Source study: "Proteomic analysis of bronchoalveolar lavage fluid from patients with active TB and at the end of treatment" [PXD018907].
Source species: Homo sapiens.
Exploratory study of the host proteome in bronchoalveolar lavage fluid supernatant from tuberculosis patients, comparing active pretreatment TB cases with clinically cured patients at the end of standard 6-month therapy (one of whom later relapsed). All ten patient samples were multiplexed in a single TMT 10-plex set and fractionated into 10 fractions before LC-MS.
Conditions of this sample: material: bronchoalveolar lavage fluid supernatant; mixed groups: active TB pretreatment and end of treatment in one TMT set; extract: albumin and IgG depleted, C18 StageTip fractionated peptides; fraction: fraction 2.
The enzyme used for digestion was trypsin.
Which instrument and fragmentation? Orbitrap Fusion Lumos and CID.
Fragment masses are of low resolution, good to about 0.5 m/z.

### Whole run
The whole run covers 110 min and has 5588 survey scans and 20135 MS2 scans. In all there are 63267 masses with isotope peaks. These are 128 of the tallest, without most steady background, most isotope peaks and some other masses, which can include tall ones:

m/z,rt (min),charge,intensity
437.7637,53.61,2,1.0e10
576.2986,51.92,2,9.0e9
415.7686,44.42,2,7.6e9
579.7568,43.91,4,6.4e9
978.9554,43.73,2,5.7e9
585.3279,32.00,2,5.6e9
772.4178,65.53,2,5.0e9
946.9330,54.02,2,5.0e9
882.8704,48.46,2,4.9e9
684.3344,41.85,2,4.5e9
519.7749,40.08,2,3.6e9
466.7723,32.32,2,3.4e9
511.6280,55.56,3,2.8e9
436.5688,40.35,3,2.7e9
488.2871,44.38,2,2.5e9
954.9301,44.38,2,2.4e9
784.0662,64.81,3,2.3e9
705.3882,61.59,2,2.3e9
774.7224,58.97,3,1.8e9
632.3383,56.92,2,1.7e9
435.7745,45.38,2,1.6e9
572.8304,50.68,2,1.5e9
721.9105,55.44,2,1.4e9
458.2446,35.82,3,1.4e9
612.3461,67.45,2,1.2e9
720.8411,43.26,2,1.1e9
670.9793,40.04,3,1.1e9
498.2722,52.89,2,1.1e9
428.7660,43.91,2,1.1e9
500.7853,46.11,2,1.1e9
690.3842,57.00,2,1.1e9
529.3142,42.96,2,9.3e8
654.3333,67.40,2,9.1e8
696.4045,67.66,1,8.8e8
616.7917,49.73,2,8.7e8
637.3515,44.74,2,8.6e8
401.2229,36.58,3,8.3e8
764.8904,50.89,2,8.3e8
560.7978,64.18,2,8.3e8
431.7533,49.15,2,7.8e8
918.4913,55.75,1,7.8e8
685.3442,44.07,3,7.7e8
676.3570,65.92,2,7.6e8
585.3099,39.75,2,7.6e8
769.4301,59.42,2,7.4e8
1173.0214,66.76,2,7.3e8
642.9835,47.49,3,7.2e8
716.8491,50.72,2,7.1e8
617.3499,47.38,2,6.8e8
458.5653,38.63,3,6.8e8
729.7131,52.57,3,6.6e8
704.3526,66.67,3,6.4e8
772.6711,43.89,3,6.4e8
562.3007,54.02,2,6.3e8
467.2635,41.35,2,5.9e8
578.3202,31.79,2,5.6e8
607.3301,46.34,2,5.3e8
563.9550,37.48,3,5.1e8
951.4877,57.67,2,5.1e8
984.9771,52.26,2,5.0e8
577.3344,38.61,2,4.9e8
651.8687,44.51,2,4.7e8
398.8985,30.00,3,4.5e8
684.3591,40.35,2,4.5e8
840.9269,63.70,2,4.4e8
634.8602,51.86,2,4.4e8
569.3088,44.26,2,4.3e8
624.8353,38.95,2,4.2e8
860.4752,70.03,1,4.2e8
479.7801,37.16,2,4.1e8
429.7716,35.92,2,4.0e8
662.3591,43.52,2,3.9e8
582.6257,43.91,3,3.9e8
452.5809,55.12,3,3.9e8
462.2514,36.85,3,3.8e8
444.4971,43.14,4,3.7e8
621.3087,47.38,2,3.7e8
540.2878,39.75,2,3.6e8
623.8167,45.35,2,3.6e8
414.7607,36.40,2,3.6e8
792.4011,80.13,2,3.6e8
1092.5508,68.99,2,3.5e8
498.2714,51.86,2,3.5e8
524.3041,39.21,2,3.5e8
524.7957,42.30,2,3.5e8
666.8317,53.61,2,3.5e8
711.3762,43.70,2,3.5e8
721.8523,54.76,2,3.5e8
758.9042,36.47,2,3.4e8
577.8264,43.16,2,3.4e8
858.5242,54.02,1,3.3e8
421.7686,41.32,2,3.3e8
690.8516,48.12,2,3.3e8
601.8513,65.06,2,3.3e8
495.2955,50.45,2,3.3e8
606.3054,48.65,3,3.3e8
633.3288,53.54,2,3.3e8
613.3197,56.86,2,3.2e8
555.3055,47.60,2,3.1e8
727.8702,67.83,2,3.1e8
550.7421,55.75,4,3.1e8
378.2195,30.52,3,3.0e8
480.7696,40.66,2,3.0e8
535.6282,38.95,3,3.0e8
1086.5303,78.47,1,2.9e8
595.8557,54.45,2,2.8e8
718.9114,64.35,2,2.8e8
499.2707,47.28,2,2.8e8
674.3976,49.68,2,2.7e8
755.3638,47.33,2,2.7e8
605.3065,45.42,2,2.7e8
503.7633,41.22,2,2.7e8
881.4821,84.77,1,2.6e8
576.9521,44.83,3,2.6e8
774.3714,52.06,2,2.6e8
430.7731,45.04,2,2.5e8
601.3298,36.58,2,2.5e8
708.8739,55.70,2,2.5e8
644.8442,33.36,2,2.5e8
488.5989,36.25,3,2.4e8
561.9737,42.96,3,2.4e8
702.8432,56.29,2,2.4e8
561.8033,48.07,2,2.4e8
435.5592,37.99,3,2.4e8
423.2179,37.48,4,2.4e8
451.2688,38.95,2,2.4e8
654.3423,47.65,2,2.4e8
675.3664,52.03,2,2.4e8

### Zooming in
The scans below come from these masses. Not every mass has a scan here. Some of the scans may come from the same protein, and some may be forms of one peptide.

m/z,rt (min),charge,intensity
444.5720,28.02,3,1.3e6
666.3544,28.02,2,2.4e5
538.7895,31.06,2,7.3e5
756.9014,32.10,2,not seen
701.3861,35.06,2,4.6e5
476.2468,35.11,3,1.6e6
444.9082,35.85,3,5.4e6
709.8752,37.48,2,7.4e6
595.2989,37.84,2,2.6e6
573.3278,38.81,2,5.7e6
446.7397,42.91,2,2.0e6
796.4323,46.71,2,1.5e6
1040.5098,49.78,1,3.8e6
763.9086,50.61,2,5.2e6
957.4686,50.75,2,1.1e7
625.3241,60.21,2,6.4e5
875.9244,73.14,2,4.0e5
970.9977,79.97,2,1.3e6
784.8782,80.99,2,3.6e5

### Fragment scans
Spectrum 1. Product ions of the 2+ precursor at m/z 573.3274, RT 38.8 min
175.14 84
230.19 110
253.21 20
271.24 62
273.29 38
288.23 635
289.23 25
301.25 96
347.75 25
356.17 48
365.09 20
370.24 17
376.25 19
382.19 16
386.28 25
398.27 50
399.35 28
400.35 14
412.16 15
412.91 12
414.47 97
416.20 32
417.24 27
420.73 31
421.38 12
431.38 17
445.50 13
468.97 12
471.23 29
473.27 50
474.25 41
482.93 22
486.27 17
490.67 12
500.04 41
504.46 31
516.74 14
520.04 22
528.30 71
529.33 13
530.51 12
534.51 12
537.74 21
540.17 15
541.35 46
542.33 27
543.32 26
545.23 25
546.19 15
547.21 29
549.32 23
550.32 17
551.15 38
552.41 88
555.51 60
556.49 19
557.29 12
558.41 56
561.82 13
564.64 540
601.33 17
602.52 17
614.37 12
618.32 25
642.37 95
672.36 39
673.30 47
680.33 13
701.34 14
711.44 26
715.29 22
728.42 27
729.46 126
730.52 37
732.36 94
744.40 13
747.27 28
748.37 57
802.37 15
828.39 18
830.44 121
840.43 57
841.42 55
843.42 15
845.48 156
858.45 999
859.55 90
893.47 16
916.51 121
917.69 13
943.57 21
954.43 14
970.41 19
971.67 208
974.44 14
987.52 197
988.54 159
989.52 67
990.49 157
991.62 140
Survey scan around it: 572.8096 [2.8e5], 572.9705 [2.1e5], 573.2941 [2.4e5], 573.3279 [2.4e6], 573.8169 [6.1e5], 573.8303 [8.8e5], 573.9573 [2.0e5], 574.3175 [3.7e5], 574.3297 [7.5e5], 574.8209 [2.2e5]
Annotation: y1 +R at 175.14 | y2 +I at 288.23 | y3 +E at 417.24 | y5 +NS at 618.32 | y6 +N at 732.36 | y7 +I at 845.48 | b1 +[TMT6plex]-A at 301.25 | b3 +IN at 528.30 | b4 +N at 642.37 | b5 +S at 729.46 | b6 +E at 858.45 | b7 +I at 971.67 | y2-NH3 at 271.24 | y6-NH3 at 715.29 | b5-H2O at 711.44 | b6-H2O at 840.43 | a1 at 273.29 | a2 at 386.28 | a6 at 830.44 | a7 at 943.57 | y7-H2O(2+) or b2 at 414.47 | p-H2O(2+) at 564.64 | b3 isotope at 529.33 | b5 isotope at 730.52 | b6 isotope at 859.55
Putative peptide: [TMT6plex]-AINNSEIR
Posterior probability: 0.99

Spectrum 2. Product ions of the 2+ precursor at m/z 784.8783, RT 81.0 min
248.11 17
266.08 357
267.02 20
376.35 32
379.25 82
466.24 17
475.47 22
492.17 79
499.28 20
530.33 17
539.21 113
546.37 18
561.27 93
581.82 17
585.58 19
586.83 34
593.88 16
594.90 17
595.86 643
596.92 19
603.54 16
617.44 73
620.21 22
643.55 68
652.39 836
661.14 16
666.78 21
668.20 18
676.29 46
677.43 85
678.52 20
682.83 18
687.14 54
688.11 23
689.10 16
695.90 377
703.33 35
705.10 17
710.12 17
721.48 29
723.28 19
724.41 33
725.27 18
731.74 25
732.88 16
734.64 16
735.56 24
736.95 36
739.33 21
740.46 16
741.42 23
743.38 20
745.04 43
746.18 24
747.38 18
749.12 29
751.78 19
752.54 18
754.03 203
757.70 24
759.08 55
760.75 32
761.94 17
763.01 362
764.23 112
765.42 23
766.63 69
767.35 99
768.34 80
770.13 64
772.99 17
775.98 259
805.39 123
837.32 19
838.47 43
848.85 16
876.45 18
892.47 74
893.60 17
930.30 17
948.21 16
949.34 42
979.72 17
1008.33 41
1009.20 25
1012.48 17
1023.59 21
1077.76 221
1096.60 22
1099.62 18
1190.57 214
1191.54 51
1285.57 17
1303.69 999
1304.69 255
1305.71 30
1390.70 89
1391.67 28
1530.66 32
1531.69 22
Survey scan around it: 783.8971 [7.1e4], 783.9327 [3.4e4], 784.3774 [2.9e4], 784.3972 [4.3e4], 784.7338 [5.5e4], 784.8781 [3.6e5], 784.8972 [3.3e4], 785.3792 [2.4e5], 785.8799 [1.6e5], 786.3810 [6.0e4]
Annotation: y2 +SC[Carbamidomethyl] at 266.08 | y3 +I at 379.25 | y4 +L at 492.17 | y5 +Q at 620.21 | y6 +G at 677.43 | y9 +DES at 1008.33 | b3 +[TMT6plex]-MTV at 561.27 | b4 +D at 676.29 | b5 +E at 805.39 | b6 +S at 892.47 | b7 +G at 949.34 | b9 +QL at 1190.57 | b10 +I at 1303.69 | b11 +S at 1390.70 | p-H2O(2+) at 775.98 | y6 isotope at 678.52 | b6 isotope at 893.60 | y9 isotope at 1009.20 | b10 isotope at 1304.69 | b11 isotope at 1391.67
Putative peptide: [TMT6plex]-MTVDESGQLISC[Carbamidomethyl]
Posterior probability: 0.99

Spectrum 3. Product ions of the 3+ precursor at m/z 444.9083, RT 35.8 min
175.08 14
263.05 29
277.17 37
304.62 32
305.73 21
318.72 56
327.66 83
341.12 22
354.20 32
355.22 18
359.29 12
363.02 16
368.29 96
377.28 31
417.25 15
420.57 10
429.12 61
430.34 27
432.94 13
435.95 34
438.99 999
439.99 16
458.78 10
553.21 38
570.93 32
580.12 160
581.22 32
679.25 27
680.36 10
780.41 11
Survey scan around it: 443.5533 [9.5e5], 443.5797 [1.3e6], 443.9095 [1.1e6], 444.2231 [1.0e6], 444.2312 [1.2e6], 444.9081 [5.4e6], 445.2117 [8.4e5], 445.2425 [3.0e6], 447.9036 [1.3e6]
Annotation: y5 at 679.25 | y6 +T at 780.41 | b3 +[TMT6plex]-EGH at 553.21 | b3(2+) at 277.17 | b4(2+) +T at 327.66 | b5(2+) +V at 377.28 | b4-H2O(2+) at 318.72 | b5-H2O(2+) at 368.29 | b8-H2O(2+) at 570.93 | y4 or b8(2+) at 580.12 | p-H2O(3+) at 438.99 | y5 isotope at 680.36
Putative peptide: [TMT6plex]-EGHTVYLER
Posterior probability: 0.99

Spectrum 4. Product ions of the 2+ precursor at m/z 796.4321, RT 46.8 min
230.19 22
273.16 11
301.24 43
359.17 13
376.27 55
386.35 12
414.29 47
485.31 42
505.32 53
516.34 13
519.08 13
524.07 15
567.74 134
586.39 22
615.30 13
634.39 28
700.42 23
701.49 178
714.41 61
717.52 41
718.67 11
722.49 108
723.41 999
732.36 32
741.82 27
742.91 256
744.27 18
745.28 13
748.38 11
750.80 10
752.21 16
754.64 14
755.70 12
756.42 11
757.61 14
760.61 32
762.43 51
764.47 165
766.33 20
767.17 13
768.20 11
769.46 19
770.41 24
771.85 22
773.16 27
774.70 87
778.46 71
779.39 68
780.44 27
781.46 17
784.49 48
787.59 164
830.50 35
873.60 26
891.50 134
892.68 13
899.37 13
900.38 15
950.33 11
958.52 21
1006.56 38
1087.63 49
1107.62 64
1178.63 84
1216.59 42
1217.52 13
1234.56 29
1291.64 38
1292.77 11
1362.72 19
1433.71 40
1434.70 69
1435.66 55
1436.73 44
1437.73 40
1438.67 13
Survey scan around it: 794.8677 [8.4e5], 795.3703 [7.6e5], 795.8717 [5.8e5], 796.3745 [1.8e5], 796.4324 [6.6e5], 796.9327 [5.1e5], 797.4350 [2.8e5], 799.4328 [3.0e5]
Annotation: y1 +K[TMT6plex] at 376.27 | y2 +E at 505.32 | y3 +E at 634.39 | y4 +Q at 762.43 | y5 +E at 891.50 | y6 +D at 1006.56 | y7 +T at 1107.62 | y8 +A at 1178.63 | y9 +L at 1291.64 | b1 +[TMT6plex]-A at 301.24 | b2 +L at 414.29 | b3 +A at 485.31 | b4 +T at 586.39 | b5 +D at 701.49 | b6 +E at 830.50 | b7 +Q at 958.52 | b8 +E at 1087.63 | b9 +E at 1216.59 | y5-H2O at 873.60 | p-H2O(2+) at 787.59 | y5 isotope at 892.68 | b9 isotope at 1217.52 | y9 isotope at 1292.77
Putative peptide: [TMT6plex]-ALATDEQEEK[TMT6plex]
Posterior probability: 0.99

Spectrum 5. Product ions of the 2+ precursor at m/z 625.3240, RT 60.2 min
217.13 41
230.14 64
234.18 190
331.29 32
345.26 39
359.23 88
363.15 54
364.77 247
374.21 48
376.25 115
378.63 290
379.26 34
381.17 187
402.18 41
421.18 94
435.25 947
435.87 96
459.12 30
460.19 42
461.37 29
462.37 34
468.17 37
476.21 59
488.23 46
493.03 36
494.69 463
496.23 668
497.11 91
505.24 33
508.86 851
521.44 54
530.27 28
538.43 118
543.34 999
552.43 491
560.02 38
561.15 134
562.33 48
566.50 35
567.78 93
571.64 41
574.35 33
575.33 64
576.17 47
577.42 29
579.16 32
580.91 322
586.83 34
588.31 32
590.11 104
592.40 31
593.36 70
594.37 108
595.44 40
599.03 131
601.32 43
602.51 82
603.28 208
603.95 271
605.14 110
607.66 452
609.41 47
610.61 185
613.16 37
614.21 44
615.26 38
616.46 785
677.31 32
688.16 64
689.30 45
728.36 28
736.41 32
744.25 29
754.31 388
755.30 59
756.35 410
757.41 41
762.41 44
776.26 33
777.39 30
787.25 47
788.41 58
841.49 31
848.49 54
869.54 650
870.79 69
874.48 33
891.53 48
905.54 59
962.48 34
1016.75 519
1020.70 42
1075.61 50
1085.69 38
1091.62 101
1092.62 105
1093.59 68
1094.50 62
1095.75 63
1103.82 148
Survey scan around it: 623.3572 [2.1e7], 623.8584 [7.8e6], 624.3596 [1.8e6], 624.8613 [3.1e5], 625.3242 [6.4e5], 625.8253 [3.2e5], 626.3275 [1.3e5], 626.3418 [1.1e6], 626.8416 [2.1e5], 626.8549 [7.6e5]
Annotation: y2 +SQ at 234.18 | y3 +F at 381.17 | y6 +PYL at 754.31 | y7 +H at 891.53 | b1 +[TMT6plex]-E at 359.23 | b2 +H at 496.23 | b3 +P at 593.36 | b4 +Y at 756.35 | b5 +L at 869.54 | b5(2+) at 435.25 | b6 +F at 1016.75 | b6(2+) at 508.86 | b7 +S at 1103.82 | b7(2+) at 552.43 | y2-NH3 at 217.13 | y4-H2O at 476.21 | y6-H2O at 736.41 | y7-NH3 at 874.48 | b3-H2O at 575.33 | b7-H2O at 1085.69 | a1 at 331.29 | p-H2O(2+) at 616.46 | b2 isotope at 497.11 | y6 isotope at 755.30 | b4 isotope at 757.41
Putative peptide: [TMT6plex]-EHPYLFSQ
Posterior probability: 0.99

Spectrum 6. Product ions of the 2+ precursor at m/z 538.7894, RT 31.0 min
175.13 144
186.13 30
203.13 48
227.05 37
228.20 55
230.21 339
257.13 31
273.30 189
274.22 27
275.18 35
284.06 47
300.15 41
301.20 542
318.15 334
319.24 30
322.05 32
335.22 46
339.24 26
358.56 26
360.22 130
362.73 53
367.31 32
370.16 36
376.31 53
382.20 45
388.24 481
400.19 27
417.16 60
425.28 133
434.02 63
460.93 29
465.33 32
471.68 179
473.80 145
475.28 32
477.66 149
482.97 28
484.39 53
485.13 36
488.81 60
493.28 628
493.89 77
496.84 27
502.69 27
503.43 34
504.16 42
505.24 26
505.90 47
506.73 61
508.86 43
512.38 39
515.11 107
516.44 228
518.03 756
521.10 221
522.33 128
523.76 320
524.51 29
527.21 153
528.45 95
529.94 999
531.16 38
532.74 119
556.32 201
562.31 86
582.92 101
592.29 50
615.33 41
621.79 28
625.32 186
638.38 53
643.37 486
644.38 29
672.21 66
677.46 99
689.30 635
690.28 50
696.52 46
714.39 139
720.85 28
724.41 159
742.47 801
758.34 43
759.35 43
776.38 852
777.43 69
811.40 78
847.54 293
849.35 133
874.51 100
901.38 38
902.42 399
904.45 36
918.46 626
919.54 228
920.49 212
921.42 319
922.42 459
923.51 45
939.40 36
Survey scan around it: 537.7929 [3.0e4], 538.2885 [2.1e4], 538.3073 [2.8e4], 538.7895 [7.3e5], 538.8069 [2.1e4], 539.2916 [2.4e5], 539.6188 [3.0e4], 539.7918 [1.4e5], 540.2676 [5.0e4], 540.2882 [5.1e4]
Annotation: y1 +R at 175.13 | y2 +C[Carbamidomethyl] at 335.22 | y4 +SV at 521.10 | y5 +A at 592.29 | y6 +P at 689.30 | y7 +S at 776.38 | b1 +[TMT6plex]-A at 301.20 | b2 +S at 388.24 | b4 +PA at 556.32 | b5 +S at 643.37 | b6 +V at 742.47 | b7 +C[Carbamidomethyl] at 902.42 | y2-NH3 at 318.15 | y3-NH3 at 417.16 | y7-H2O at 758.34 | y7-NH3 at 759.35 | b2-H2O at 370.16 | b5-H2O at 625.32 | b6-H2O at 724.41 | a1 at 273.30 | a2 at 360.22 | a6 at 714.39 | p-H2O(2+) at 529.94 | b5 isotope at 644.38 | y6 isotope at 690.28 | y7 isotope at 777.43
Putative peptide: [TMT6plex]-ASPASVC[Carbamidomethyl]R
Posterior probability: 0.99

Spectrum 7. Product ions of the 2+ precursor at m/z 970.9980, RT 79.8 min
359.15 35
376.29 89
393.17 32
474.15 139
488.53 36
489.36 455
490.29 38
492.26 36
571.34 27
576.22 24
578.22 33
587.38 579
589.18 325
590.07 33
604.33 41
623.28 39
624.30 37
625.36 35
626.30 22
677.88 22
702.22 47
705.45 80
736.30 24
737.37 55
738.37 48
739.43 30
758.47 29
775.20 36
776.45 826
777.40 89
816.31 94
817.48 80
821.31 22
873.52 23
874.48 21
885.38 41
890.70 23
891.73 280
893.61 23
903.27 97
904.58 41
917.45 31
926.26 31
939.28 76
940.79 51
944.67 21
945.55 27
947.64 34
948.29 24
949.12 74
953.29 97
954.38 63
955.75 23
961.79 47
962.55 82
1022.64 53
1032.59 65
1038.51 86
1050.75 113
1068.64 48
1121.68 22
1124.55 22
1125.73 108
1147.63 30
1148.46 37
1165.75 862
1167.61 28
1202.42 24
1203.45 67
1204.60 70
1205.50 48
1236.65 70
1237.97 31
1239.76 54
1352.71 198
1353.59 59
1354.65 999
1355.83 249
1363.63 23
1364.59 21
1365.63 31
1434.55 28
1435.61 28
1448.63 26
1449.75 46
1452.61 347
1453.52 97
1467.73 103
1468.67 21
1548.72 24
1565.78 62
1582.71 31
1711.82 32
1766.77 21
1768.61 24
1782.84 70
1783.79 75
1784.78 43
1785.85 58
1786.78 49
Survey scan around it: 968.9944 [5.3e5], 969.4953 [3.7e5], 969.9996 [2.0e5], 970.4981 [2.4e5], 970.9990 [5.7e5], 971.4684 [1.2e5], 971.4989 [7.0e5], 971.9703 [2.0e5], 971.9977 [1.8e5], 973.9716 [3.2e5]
Annotation: y1 +K[TMT6plex] at 376.29 | y2 +L at 489.36 | y3 +D at 604.33 | y4 +T at 705.45 | y5 +A at 776.45 | y6 +N[Deamidated] at 891.73 | y7 +F at 1038.51 | y8 +S at 1125.73 | y9 +N at 1239.76 | y10 +L at 1352.71 | y11 +D at 1467.73 | y12 +D at 1582.71 | b2 +[TMT6plex]-ED at 474.15 | b3 +D at 589.18 | b4 +L at 702.22 | b5 +N at 816.31 | b6 +S at 903.27 | b7 +F at 1050.75 | b8 +N[Deamidated] at 1165.75 | b9 +A at 1236.65 | b11 +TD at 1452.61 | y3-NH3 at 587.38 | y5-H2O at 758.47 | y6-H2O at 873.52 | y11-H2O at 1449.75 | b3-H2O at 571.34 | b6-H2O at 885.38 | b7-H2O at 1032.59 | b8-H2O at 1147.63 | b8-NH3 at 1148.46 | b11-H2O at 1434.55 | b11-NH3 at 1435.61 | b12-NH3 at 1548.72 | y2 isotope at 490.29 | b3 isotope at 590.07 | y5 isotope at 777.40 | y10 isotope at 1353.59 | b11 isotope at 1453.52 | y11 isotope at 1468.67
Putative peptide: [TMT6plex]-EDDLNSFN[Deamidated]ATDLK[TMT6plex]
Posterior probability: 0.99

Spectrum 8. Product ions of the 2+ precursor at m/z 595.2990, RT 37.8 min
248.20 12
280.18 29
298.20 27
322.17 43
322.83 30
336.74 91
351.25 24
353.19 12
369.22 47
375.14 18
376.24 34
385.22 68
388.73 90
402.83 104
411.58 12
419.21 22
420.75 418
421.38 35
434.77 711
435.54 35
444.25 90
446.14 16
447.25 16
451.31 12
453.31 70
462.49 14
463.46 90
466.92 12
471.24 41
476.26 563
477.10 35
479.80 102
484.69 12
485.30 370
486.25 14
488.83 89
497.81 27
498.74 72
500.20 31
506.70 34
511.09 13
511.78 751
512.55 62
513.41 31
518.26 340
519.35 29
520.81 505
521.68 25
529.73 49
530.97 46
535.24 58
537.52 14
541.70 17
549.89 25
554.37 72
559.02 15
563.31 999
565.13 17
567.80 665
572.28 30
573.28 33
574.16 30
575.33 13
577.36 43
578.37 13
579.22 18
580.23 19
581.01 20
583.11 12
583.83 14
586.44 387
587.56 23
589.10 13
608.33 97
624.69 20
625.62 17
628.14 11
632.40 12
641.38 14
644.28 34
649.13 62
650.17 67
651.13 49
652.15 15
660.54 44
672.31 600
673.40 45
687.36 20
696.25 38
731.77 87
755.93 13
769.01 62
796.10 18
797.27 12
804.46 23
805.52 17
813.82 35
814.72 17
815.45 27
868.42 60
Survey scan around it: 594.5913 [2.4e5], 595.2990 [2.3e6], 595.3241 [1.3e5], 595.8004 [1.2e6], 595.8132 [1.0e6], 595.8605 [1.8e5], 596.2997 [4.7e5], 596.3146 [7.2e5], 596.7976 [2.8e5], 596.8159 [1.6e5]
Annotation: y3 +TAM at 322.17 | y5 +PV at 518.26 | b3 +[TMT6plex]-ASM[Oxidation] at 535.24 | b4 +H at 672.31 | b4(2+) at 336.74 | b6 +PV at 868.42 | b6(2+) at 434.77 | b7(2+) +T at 485.30 | b8(2+) +A at 520.81 | y5-H2O at 500.20 | p-H2O(2+) at 586.44 | y5 isotope at 519.35 | b4 isotope at 673.40
Putative peptide: [TMT6plex]-ASM[Oxidation]HPVTAM
Posterior probability: 0.98

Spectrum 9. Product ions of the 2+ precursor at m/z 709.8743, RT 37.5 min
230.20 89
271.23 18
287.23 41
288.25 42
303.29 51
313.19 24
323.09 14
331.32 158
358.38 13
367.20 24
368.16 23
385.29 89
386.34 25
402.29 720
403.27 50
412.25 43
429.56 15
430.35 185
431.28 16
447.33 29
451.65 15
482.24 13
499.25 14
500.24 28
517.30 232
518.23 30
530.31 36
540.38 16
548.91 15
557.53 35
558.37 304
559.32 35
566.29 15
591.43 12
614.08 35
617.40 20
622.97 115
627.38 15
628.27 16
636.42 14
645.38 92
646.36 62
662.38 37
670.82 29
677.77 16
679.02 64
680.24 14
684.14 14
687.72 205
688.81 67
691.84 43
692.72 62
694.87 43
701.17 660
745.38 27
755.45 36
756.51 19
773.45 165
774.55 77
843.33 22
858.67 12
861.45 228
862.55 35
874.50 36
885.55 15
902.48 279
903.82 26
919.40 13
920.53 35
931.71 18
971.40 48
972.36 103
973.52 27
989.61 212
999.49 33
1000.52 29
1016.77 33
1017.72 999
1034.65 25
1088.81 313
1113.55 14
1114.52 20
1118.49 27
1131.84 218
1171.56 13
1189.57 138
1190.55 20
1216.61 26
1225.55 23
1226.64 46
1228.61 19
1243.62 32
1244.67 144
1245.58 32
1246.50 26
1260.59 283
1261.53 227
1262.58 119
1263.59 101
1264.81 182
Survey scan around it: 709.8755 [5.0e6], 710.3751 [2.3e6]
Annotation: y2 +LR at 288.25 | y4 +DN at 517.30 | y7 +SQE at 861.45 | y8 +Q at 989.61 | y9 +V at 1088.81 | b1 +[TMT6plex]-T at 331.32 | b2 +V at 430.35 | b3 +Q at 558.37 | b4 +S at 645.38 | b5 +Q at 773.45 | b6 +E at 902.48 | b7 +D at 1017.72 | b9 +NL at 1244.67 | y3-NH3 at 385.29 | y4-NH3 at 500.24 | y8-H2O at 971.40 | b2-H2O at 412.25 | b5-H2O at 755.45 | b7-H2O at 999.49 | b8-NH3 at 1114.52 | b9-H2O at 1226.64 | a1 at 303.29 | a3 at 530.31 | a4 at 617.40 | a6 at 874.50 | y3 or a2 at 402.29 | p-H2O(2+) at 701.17 | y3-NH3 isotope at 386.34 | b2 isotope at 431.28 | y4 isotope at 518.23 | b3 isotope at 559.32 | y7 isotope at 862.55 | b9 isotope at 1245.58
Putative peptide: [TMT6plex]-TVQSQEDNLR
Posterior probability: 0.99

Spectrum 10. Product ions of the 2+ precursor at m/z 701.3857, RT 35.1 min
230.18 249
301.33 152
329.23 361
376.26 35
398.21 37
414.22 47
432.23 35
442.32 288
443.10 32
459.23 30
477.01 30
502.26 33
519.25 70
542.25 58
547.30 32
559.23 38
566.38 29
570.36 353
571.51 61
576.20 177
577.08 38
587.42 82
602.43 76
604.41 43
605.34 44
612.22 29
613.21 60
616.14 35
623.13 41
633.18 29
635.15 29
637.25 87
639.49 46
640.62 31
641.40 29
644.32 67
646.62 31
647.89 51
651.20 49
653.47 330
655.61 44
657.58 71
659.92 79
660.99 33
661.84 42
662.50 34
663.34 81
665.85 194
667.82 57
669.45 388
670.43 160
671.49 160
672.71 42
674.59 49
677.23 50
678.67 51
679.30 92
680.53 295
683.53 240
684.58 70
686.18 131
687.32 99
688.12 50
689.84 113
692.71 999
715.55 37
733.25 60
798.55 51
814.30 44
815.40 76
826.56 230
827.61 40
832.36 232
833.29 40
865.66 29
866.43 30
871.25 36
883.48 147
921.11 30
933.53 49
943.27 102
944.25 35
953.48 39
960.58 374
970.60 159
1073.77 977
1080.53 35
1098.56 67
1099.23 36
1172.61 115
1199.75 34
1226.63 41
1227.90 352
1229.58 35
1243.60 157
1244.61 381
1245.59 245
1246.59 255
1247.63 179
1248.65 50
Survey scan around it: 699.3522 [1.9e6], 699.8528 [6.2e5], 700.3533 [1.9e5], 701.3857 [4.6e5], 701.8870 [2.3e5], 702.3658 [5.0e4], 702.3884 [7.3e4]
Annotation: y3 +QER at 432.23 | y4 +S at 519.25 | y5 +G at 576.20 | y7 +QQ at 832.36 | y8 +Q at 960.58 | y9 +L at 1073.77 | b1 +[TMT6plex]-V at 329.23 | b2 +L at 442.32 | b3 +Q at 570.36 | b5 +QQ at 826.56 | b6 +G at 883.48 | b7 +S at 970.60 | b8 +Q at 1098.56 | y4-NH3 at 502.26 | y5-NH3 at 559.23 | y7-NH3 at 815.40 | b4-H2O at 680.53 | b6-NH3 at 866.43 | b7-NH3 at 953.48 | b8-H2O at 1080.53 | a1 at 301.33 | a5 at 798.55 | p-H2O(2+) at 692.71 | b3 isotope at 571.51 | y5 isotope at 577.08 | b5 isotope at 827.61 | y7 isotope at 833.29
Putative peptide: [TMT6plex]-VLQQQGSQER
Posterior probability: 0.99

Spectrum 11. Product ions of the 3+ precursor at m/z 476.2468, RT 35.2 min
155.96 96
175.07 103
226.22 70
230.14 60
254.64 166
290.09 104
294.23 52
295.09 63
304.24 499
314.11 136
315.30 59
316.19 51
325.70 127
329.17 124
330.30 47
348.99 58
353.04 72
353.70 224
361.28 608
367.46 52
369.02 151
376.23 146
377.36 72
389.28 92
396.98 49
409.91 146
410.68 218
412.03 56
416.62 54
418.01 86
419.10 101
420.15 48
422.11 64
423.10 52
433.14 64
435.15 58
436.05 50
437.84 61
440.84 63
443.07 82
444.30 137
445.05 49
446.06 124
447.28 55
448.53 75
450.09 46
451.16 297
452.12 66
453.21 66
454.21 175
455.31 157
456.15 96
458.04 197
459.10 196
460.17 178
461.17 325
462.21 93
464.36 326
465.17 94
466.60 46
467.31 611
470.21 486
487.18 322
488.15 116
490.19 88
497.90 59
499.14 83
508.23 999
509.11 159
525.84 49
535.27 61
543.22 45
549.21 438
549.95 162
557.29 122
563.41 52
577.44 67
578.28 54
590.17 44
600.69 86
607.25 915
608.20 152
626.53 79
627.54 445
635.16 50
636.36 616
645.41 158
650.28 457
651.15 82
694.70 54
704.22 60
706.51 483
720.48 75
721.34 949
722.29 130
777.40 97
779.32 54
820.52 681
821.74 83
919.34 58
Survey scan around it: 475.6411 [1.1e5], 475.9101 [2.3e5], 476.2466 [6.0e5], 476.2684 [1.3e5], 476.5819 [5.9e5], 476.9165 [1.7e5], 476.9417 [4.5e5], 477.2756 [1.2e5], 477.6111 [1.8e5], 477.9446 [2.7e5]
Annotation: y1 +H at 155.96 | y3 +SA at 314.11 | y4 +H at 451.16 | y5 +G at 508.23 | y5(2+) at 254.64 | y6 +V at 607.25 | y6(2+) at 304.24 | y7(2+) +V at 353.70 | y8 +A at 777.40 | y8(2+) at 389.28 | b2 +[TMT6plex]-EQ at 487.18 | b3 +Y at 650.28 | b4 +A at 721.34 | b5 +V at 820.52 | b5(2+) at 410.68 | b8(2+) +VGH at 557.29 | b9(2+) +S at 600.69 | b10(2+) +A at 636.36 | y4-H2O at 433.14 | y5-H2O at 490.19 | b10-H2O(2+) at 627.54 | y4 isotope at 452.12 | b2 isotope at 488.15 | y5 isotope at 509.11 | y6 isotope at 608.20 | b3 isotope at 651.15 | b4 isotope at 722.29
Putative peptide: [TMT6plex]-EQYAVVGHSAH
Posterior probability: 0.99

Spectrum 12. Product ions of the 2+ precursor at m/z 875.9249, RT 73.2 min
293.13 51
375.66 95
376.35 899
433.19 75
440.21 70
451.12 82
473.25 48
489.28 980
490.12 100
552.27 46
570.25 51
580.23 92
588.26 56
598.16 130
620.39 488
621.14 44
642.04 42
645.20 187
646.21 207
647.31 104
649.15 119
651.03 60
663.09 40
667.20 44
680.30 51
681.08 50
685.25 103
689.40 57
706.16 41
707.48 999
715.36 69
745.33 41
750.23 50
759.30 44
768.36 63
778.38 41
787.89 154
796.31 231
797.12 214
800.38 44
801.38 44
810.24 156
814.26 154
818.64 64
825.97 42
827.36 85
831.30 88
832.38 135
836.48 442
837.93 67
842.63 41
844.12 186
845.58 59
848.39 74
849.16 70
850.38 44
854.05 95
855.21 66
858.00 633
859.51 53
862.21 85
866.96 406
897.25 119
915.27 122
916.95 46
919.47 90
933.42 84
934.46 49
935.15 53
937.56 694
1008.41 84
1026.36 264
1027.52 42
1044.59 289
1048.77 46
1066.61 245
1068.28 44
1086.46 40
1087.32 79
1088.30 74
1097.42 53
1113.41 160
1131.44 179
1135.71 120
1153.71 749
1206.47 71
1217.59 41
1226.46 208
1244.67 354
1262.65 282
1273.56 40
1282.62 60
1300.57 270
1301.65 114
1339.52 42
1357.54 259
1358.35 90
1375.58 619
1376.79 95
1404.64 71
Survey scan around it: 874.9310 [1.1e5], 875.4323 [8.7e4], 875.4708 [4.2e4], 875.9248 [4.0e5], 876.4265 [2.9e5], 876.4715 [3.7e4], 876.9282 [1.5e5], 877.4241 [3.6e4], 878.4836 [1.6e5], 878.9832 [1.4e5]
Annotation: y1 +K[TMT6plex] at 376.35 | y2 +L at 489.28 | y3 +M at 620.39 | y4 +S at 707.48 | y5 +E at 836.48 | y6 +T at 937.56 | y7 +E at 1066.61 | y8 +S at 1153.71 | y9 +F at 1300.57 | y9(2+) at 651.03 | y10(2+) +E at 715.36 | y12(2+) +AY at 832.38 | b4 at 451.12 | b5 +F at 598.16 | b6 +S at 685.25 | b7 +E at 814.26 | b8 +T at 915.27 | b9 +E at 1044.59 | b10 +S at 1131.44 | b11 +M at 1262.65 | b12 +L at 1375.58 | y4-H2O at 689.40 | y9-H2O at 1282.62 | b4-H2O at 433.19 | b5-H2O at 580.23 | b7-H2O at 796.31 | b9-H2O at 1026.36 | b10-H2O at 1113.41 | b12-H2O at 1357.54 | a5 at 570.25 | p-H2O(2+) at 866.96 | y2 isotope at 490.12 | b9-H2O isotope at 1027.52 | y9 isotope at 1301.65 | b12-H2O isotope at 1358.35
Putative peptide: SAYEFSETESMLK[TMT6plex]
Posterior probability: 0.99

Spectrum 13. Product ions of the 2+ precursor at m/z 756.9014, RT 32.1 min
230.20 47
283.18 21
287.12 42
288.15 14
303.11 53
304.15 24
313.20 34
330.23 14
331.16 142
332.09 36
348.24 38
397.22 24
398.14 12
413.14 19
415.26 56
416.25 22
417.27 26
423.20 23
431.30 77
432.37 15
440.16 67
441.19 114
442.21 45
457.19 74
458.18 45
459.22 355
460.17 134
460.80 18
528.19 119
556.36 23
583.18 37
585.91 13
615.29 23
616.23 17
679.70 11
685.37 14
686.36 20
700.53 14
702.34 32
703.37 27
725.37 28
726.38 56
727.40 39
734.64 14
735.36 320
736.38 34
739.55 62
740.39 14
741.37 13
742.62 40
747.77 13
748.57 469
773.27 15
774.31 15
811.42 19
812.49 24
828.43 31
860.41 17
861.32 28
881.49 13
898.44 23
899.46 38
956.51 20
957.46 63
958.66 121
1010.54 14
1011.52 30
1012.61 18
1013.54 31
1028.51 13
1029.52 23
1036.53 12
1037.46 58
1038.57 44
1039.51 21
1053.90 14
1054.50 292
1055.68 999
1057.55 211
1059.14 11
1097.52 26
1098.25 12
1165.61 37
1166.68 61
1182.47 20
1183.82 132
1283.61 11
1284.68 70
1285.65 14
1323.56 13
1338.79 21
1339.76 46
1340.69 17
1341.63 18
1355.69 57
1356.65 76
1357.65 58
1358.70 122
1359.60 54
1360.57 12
Annotation: y4 at 457.19 | y6 +GT at 615.29 | y7 +S at 702.34 | y10 +PSA at 957.46 | y11 +P at 1054.50 | y12 +Q at 1182.47 | b1 +[TMT6plex]-T at 331.16 | b2 +Q at 459.22 | b3 +P at 556.36 | b6 +PSA at 811.42 | b7 +S at 898.44 | y4-NH3 at 440.16 | y11-NH3 at 1037.46 | y12-NH3 at 1165.61 | b2-H2O at 441.19 | a2 at 431.30 | a3 or y11(2+) at 528.19 | b2 isotope at 460.17
Putative peptide: [TMT6plex]-TQPPSASGTPGQR
Posterior probability: 0.99

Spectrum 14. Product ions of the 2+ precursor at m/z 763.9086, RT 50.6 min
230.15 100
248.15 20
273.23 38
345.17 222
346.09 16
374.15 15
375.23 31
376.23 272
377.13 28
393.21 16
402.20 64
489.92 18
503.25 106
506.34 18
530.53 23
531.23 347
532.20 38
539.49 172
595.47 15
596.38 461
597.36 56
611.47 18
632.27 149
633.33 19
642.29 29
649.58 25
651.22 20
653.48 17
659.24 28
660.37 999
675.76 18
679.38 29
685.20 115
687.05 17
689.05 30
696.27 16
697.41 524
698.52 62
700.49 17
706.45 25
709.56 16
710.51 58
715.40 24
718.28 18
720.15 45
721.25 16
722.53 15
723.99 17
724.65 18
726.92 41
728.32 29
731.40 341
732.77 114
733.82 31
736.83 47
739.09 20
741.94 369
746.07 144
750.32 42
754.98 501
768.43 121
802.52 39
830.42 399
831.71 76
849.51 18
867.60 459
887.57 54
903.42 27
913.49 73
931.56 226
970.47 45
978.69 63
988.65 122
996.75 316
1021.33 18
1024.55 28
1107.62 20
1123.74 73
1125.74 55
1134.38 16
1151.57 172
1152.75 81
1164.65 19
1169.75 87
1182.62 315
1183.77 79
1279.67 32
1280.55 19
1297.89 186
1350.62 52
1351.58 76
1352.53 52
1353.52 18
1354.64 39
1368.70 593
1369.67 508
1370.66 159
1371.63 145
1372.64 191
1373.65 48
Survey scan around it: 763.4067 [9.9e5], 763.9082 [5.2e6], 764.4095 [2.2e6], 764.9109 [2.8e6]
Annotation: y1 +K[TMT6plex] at 376.23 | y2 +Y at 539.49 | y3 +G at 596.38 | y4 +T at 697.41 | y5 +A at 768.43 | y6 +V at 867.60 | y7 +E at 996.75 | y8 +E at 1125.74 | y9 +G at 1182.62 | b1 +[TMT6plex]-D at 345.17 | b2 +G at 402.20 | b3 +E at 531.23 | b4 +E at 660.37 | b6 +VA at 830.42 | b7 +T at 931.56 | b8 +G at 988.65 | b9 +Y at 1151.57 | y4-H2O at 679.38 | y5-H2O at 750.32 | y7-H2O at 978.69 | y8-H2O at 1107.62 | b4-H2O at 642.29 | b7-H2O at 913.49 | b8-H2O at 970.47 | a3 at 503.25 | a4 at 632.27 | a6 at 802.52 | p-H2O(2+) at 754.98 | y1 isotope at 377.13 | b3 isotope at 532.20 | y3 isotope at 597.36 | y4 isotope at 698.52 | b9 isotope at 1152.75 | y9 isotope at 1183.77
Putative peptide: [TMT6plex]-DGEEVATGYK[TMT6plex]
Posterior probability: 0.99

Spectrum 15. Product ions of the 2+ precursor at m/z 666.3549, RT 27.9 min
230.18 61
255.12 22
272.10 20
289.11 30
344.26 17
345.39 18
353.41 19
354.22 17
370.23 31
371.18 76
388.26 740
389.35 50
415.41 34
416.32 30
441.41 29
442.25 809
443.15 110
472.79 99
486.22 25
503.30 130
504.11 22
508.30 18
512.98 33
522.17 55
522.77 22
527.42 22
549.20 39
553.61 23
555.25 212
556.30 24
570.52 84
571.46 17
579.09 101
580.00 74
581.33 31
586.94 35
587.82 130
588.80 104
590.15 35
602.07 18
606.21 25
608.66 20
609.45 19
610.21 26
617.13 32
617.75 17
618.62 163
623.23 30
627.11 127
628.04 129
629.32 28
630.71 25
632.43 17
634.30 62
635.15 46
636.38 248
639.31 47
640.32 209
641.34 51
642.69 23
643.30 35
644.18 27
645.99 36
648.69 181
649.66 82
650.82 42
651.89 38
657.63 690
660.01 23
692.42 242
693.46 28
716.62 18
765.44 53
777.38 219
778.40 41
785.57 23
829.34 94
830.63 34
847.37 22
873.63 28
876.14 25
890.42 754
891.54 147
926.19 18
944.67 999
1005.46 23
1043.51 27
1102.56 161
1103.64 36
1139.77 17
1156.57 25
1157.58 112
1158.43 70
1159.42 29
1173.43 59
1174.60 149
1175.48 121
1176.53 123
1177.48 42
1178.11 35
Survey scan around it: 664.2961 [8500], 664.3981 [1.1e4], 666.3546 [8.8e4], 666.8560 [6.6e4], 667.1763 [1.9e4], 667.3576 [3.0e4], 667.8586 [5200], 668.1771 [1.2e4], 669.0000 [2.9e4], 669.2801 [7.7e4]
Annotation: y2 +NR at 289.11 | y3 +V at 388.26 | y4 +D at 503.30 | y5 +H at 640.32 | y6 +H at 777.38 | y7 +L at 890.42 | y8 +D at 1005.46 | b2 +[TMT6plex]-PD at 442.25 | b3 +L at 555.25 | b4 +H at 692.42 | b5 +H at 829.34 | b6 +D at 944.67 | b6(2+) at 472.79 | b7 +V at 1043.51 | b8 +N at 1157.58 | y3-H2O at 370.23 | y3-NH3 at 371.18 | y4-NH3 at 486.22 | a3 at 527.42 | p-H2O(2+) at 657.63 | b2 isotope at 443.15 | y4 isotope at 504.11 | b3 isotope at 556.30 | y5 isotope at 641.34 | b4 isotope at 693.46 | y6 isotope at 778.40 | y7 isotope at 891.54 | b8 isotope at 1158.43
Putative peptide: [TMT6plex]-PDLHHDVNR
Posterior probability: 0.99

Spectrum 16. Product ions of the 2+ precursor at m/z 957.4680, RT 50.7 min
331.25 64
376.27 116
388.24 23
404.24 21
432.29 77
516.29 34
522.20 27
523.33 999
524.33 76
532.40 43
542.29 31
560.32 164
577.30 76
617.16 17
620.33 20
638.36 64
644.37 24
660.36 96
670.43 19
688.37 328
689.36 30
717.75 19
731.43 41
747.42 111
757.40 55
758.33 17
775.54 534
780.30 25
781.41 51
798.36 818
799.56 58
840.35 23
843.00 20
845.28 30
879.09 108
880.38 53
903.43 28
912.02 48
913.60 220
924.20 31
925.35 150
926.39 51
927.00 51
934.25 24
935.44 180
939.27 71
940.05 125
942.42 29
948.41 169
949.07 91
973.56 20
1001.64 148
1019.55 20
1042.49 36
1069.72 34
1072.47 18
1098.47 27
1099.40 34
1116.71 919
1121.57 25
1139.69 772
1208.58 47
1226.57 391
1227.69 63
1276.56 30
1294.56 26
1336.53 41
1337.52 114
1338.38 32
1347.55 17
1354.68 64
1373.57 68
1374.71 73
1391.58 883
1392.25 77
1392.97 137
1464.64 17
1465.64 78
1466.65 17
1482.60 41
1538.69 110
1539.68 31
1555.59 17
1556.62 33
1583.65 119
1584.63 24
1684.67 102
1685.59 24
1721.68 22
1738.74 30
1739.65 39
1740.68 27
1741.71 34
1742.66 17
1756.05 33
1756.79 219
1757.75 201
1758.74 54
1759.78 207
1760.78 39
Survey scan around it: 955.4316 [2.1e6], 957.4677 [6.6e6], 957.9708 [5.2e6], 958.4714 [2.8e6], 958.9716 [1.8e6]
Annotation: y1 +K[TMT6plex] at 376.27 | y2 +F at 523.33 | y3 +D at 638.36 | y4 +C[Carbamidomethyl] at 798.36 | y5 +D at 913.60 | y6 +E at 1042.49 | y7 +P at 1139.69 | y8 +S at 1226.57 | y9 +Q at 1354.68 | y10 +Q at 1482.60 | y11 +T at 1583.65 | b1 +[TMT6plex]-T at 331.25 | b2 +T at 432.29 | b3 +Q at 560.32 | b4 +Q at 688.37 | b5 +S at 775.54 | b7 +PE at 1001.64 | b8 +D at 1116.71 | b9 +C[Carbamidomethyl] at 1276.56 | b10 +D at 1391.58 | b11 +F at 1538.69 | y3-H2O at 620.33 | y4-NH3 at 781.41 | y7-H2O at 1121.57 | y8-H2O at 1208.58 | y9-H2O at 1336.53 | y9-NH3 at 1337.52 | y10-H2O at 1464.64 | y10-NH3 at 1465.64 | b3-H2O at 542.29 | b4-H2O at 670.43 | b5-H2O at 757.40 | b8-H2O at 1098.47 | b10-H2O at 1373.57 | a2 at 404.24 | a3 at 532.40 | a4 at 660.36 | a5 at 747.42 | a7 at 973.56 | p-H2O(2+) at 948.41 | y2 isotope at 524.33 | b4 isotope at 689.36 | y8 isotope at 1227.69 | y9-NH3 isotope at 1338.38 | y10-NH3 isotope at 1466.65 | b11 isotope at 1539.68 | y11 isotope at 1584.63
Putative peptide: [TMT6plex]-TTQQSPEDC[Carbamidomethyl]DFK[TMT6plex]
Posterior probability: 0.99

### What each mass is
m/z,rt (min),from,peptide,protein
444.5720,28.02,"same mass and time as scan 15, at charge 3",[TMT6plex]-PDLHHDVNR,ATRN
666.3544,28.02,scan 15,[TMT6plex]-PDLHHDVNR,ATRN
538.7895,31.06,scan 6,[TMT6plex]-ASPASVC[Carbamidomethyl]R,LTA4H
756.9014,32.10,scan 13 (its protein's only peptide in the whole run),[TMT6plex]-TQPPSASGTPGQR,IGLV1-47 (or a close relative) (rests on one peptide)
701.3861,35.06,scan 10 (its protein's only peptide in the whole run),[TMT6plex]-VLQQQGSQER,C11orf52 (rests on one peptide)
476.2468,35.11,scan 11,[TMT6plex]-EQYAVVGHSAH,ATRN
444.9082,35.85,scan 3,[TMT6plex]-EGHTVYLER,LTA4H
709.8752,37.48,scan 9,[TMT6plex]-TVQSQEDNLR,LTA4H
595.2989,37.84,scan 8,[TMT6plex]-ASM[Oxidation]HPVTAM,LTA4H
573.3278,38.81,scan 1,[TMT6plex]-AINNSEIR,LTA4H
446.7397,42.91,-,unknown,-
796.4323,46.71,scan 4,[TMT6plex]-ALATDEQEEK[TMT6plex],ATRN
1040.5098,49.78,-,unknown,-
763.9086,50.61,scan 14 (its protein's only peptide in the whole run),[TMT6plex]-DGEEVATGYK[TMT6plex],ARSB (rests on one peptide)
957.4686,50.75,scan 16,[TMT6plex]-TTQQSPEDC[Carbamidomethyl]DFK[TMT6plex],CAMP
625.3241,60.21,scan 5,[TMT6plex]-EHPYLFSQ,LTA4H
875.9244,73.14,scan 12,SAYEFSETESMLK[TMT6plex],LTA4H
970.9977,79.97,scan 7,[TMT6plex]-EDDLNSFN[Deamidated]ATDLK[TMT6plex],LTA4H
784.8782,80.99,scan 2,[TMT6plex]-MTVDESGQLISC[Carbamidomethyl],WDR1

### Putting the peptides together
- Scans 1, 3, 5, 6, 7, 8, 9 and 12: 8 peptides of Leukotriene A-4 hydrolase (LTA4H, P09960). These scans cover residues 11-18, 42-51, 128-135, 231-243, 319-327, 481-493, 529-536 and 594-602 of its 611 residues.
- Scans 4, 11 and 15: 3 peptides of Attractin (ATRN, O75882). These scans cover residues 440-450, 606-614 and 679-688 of its 1429 residues.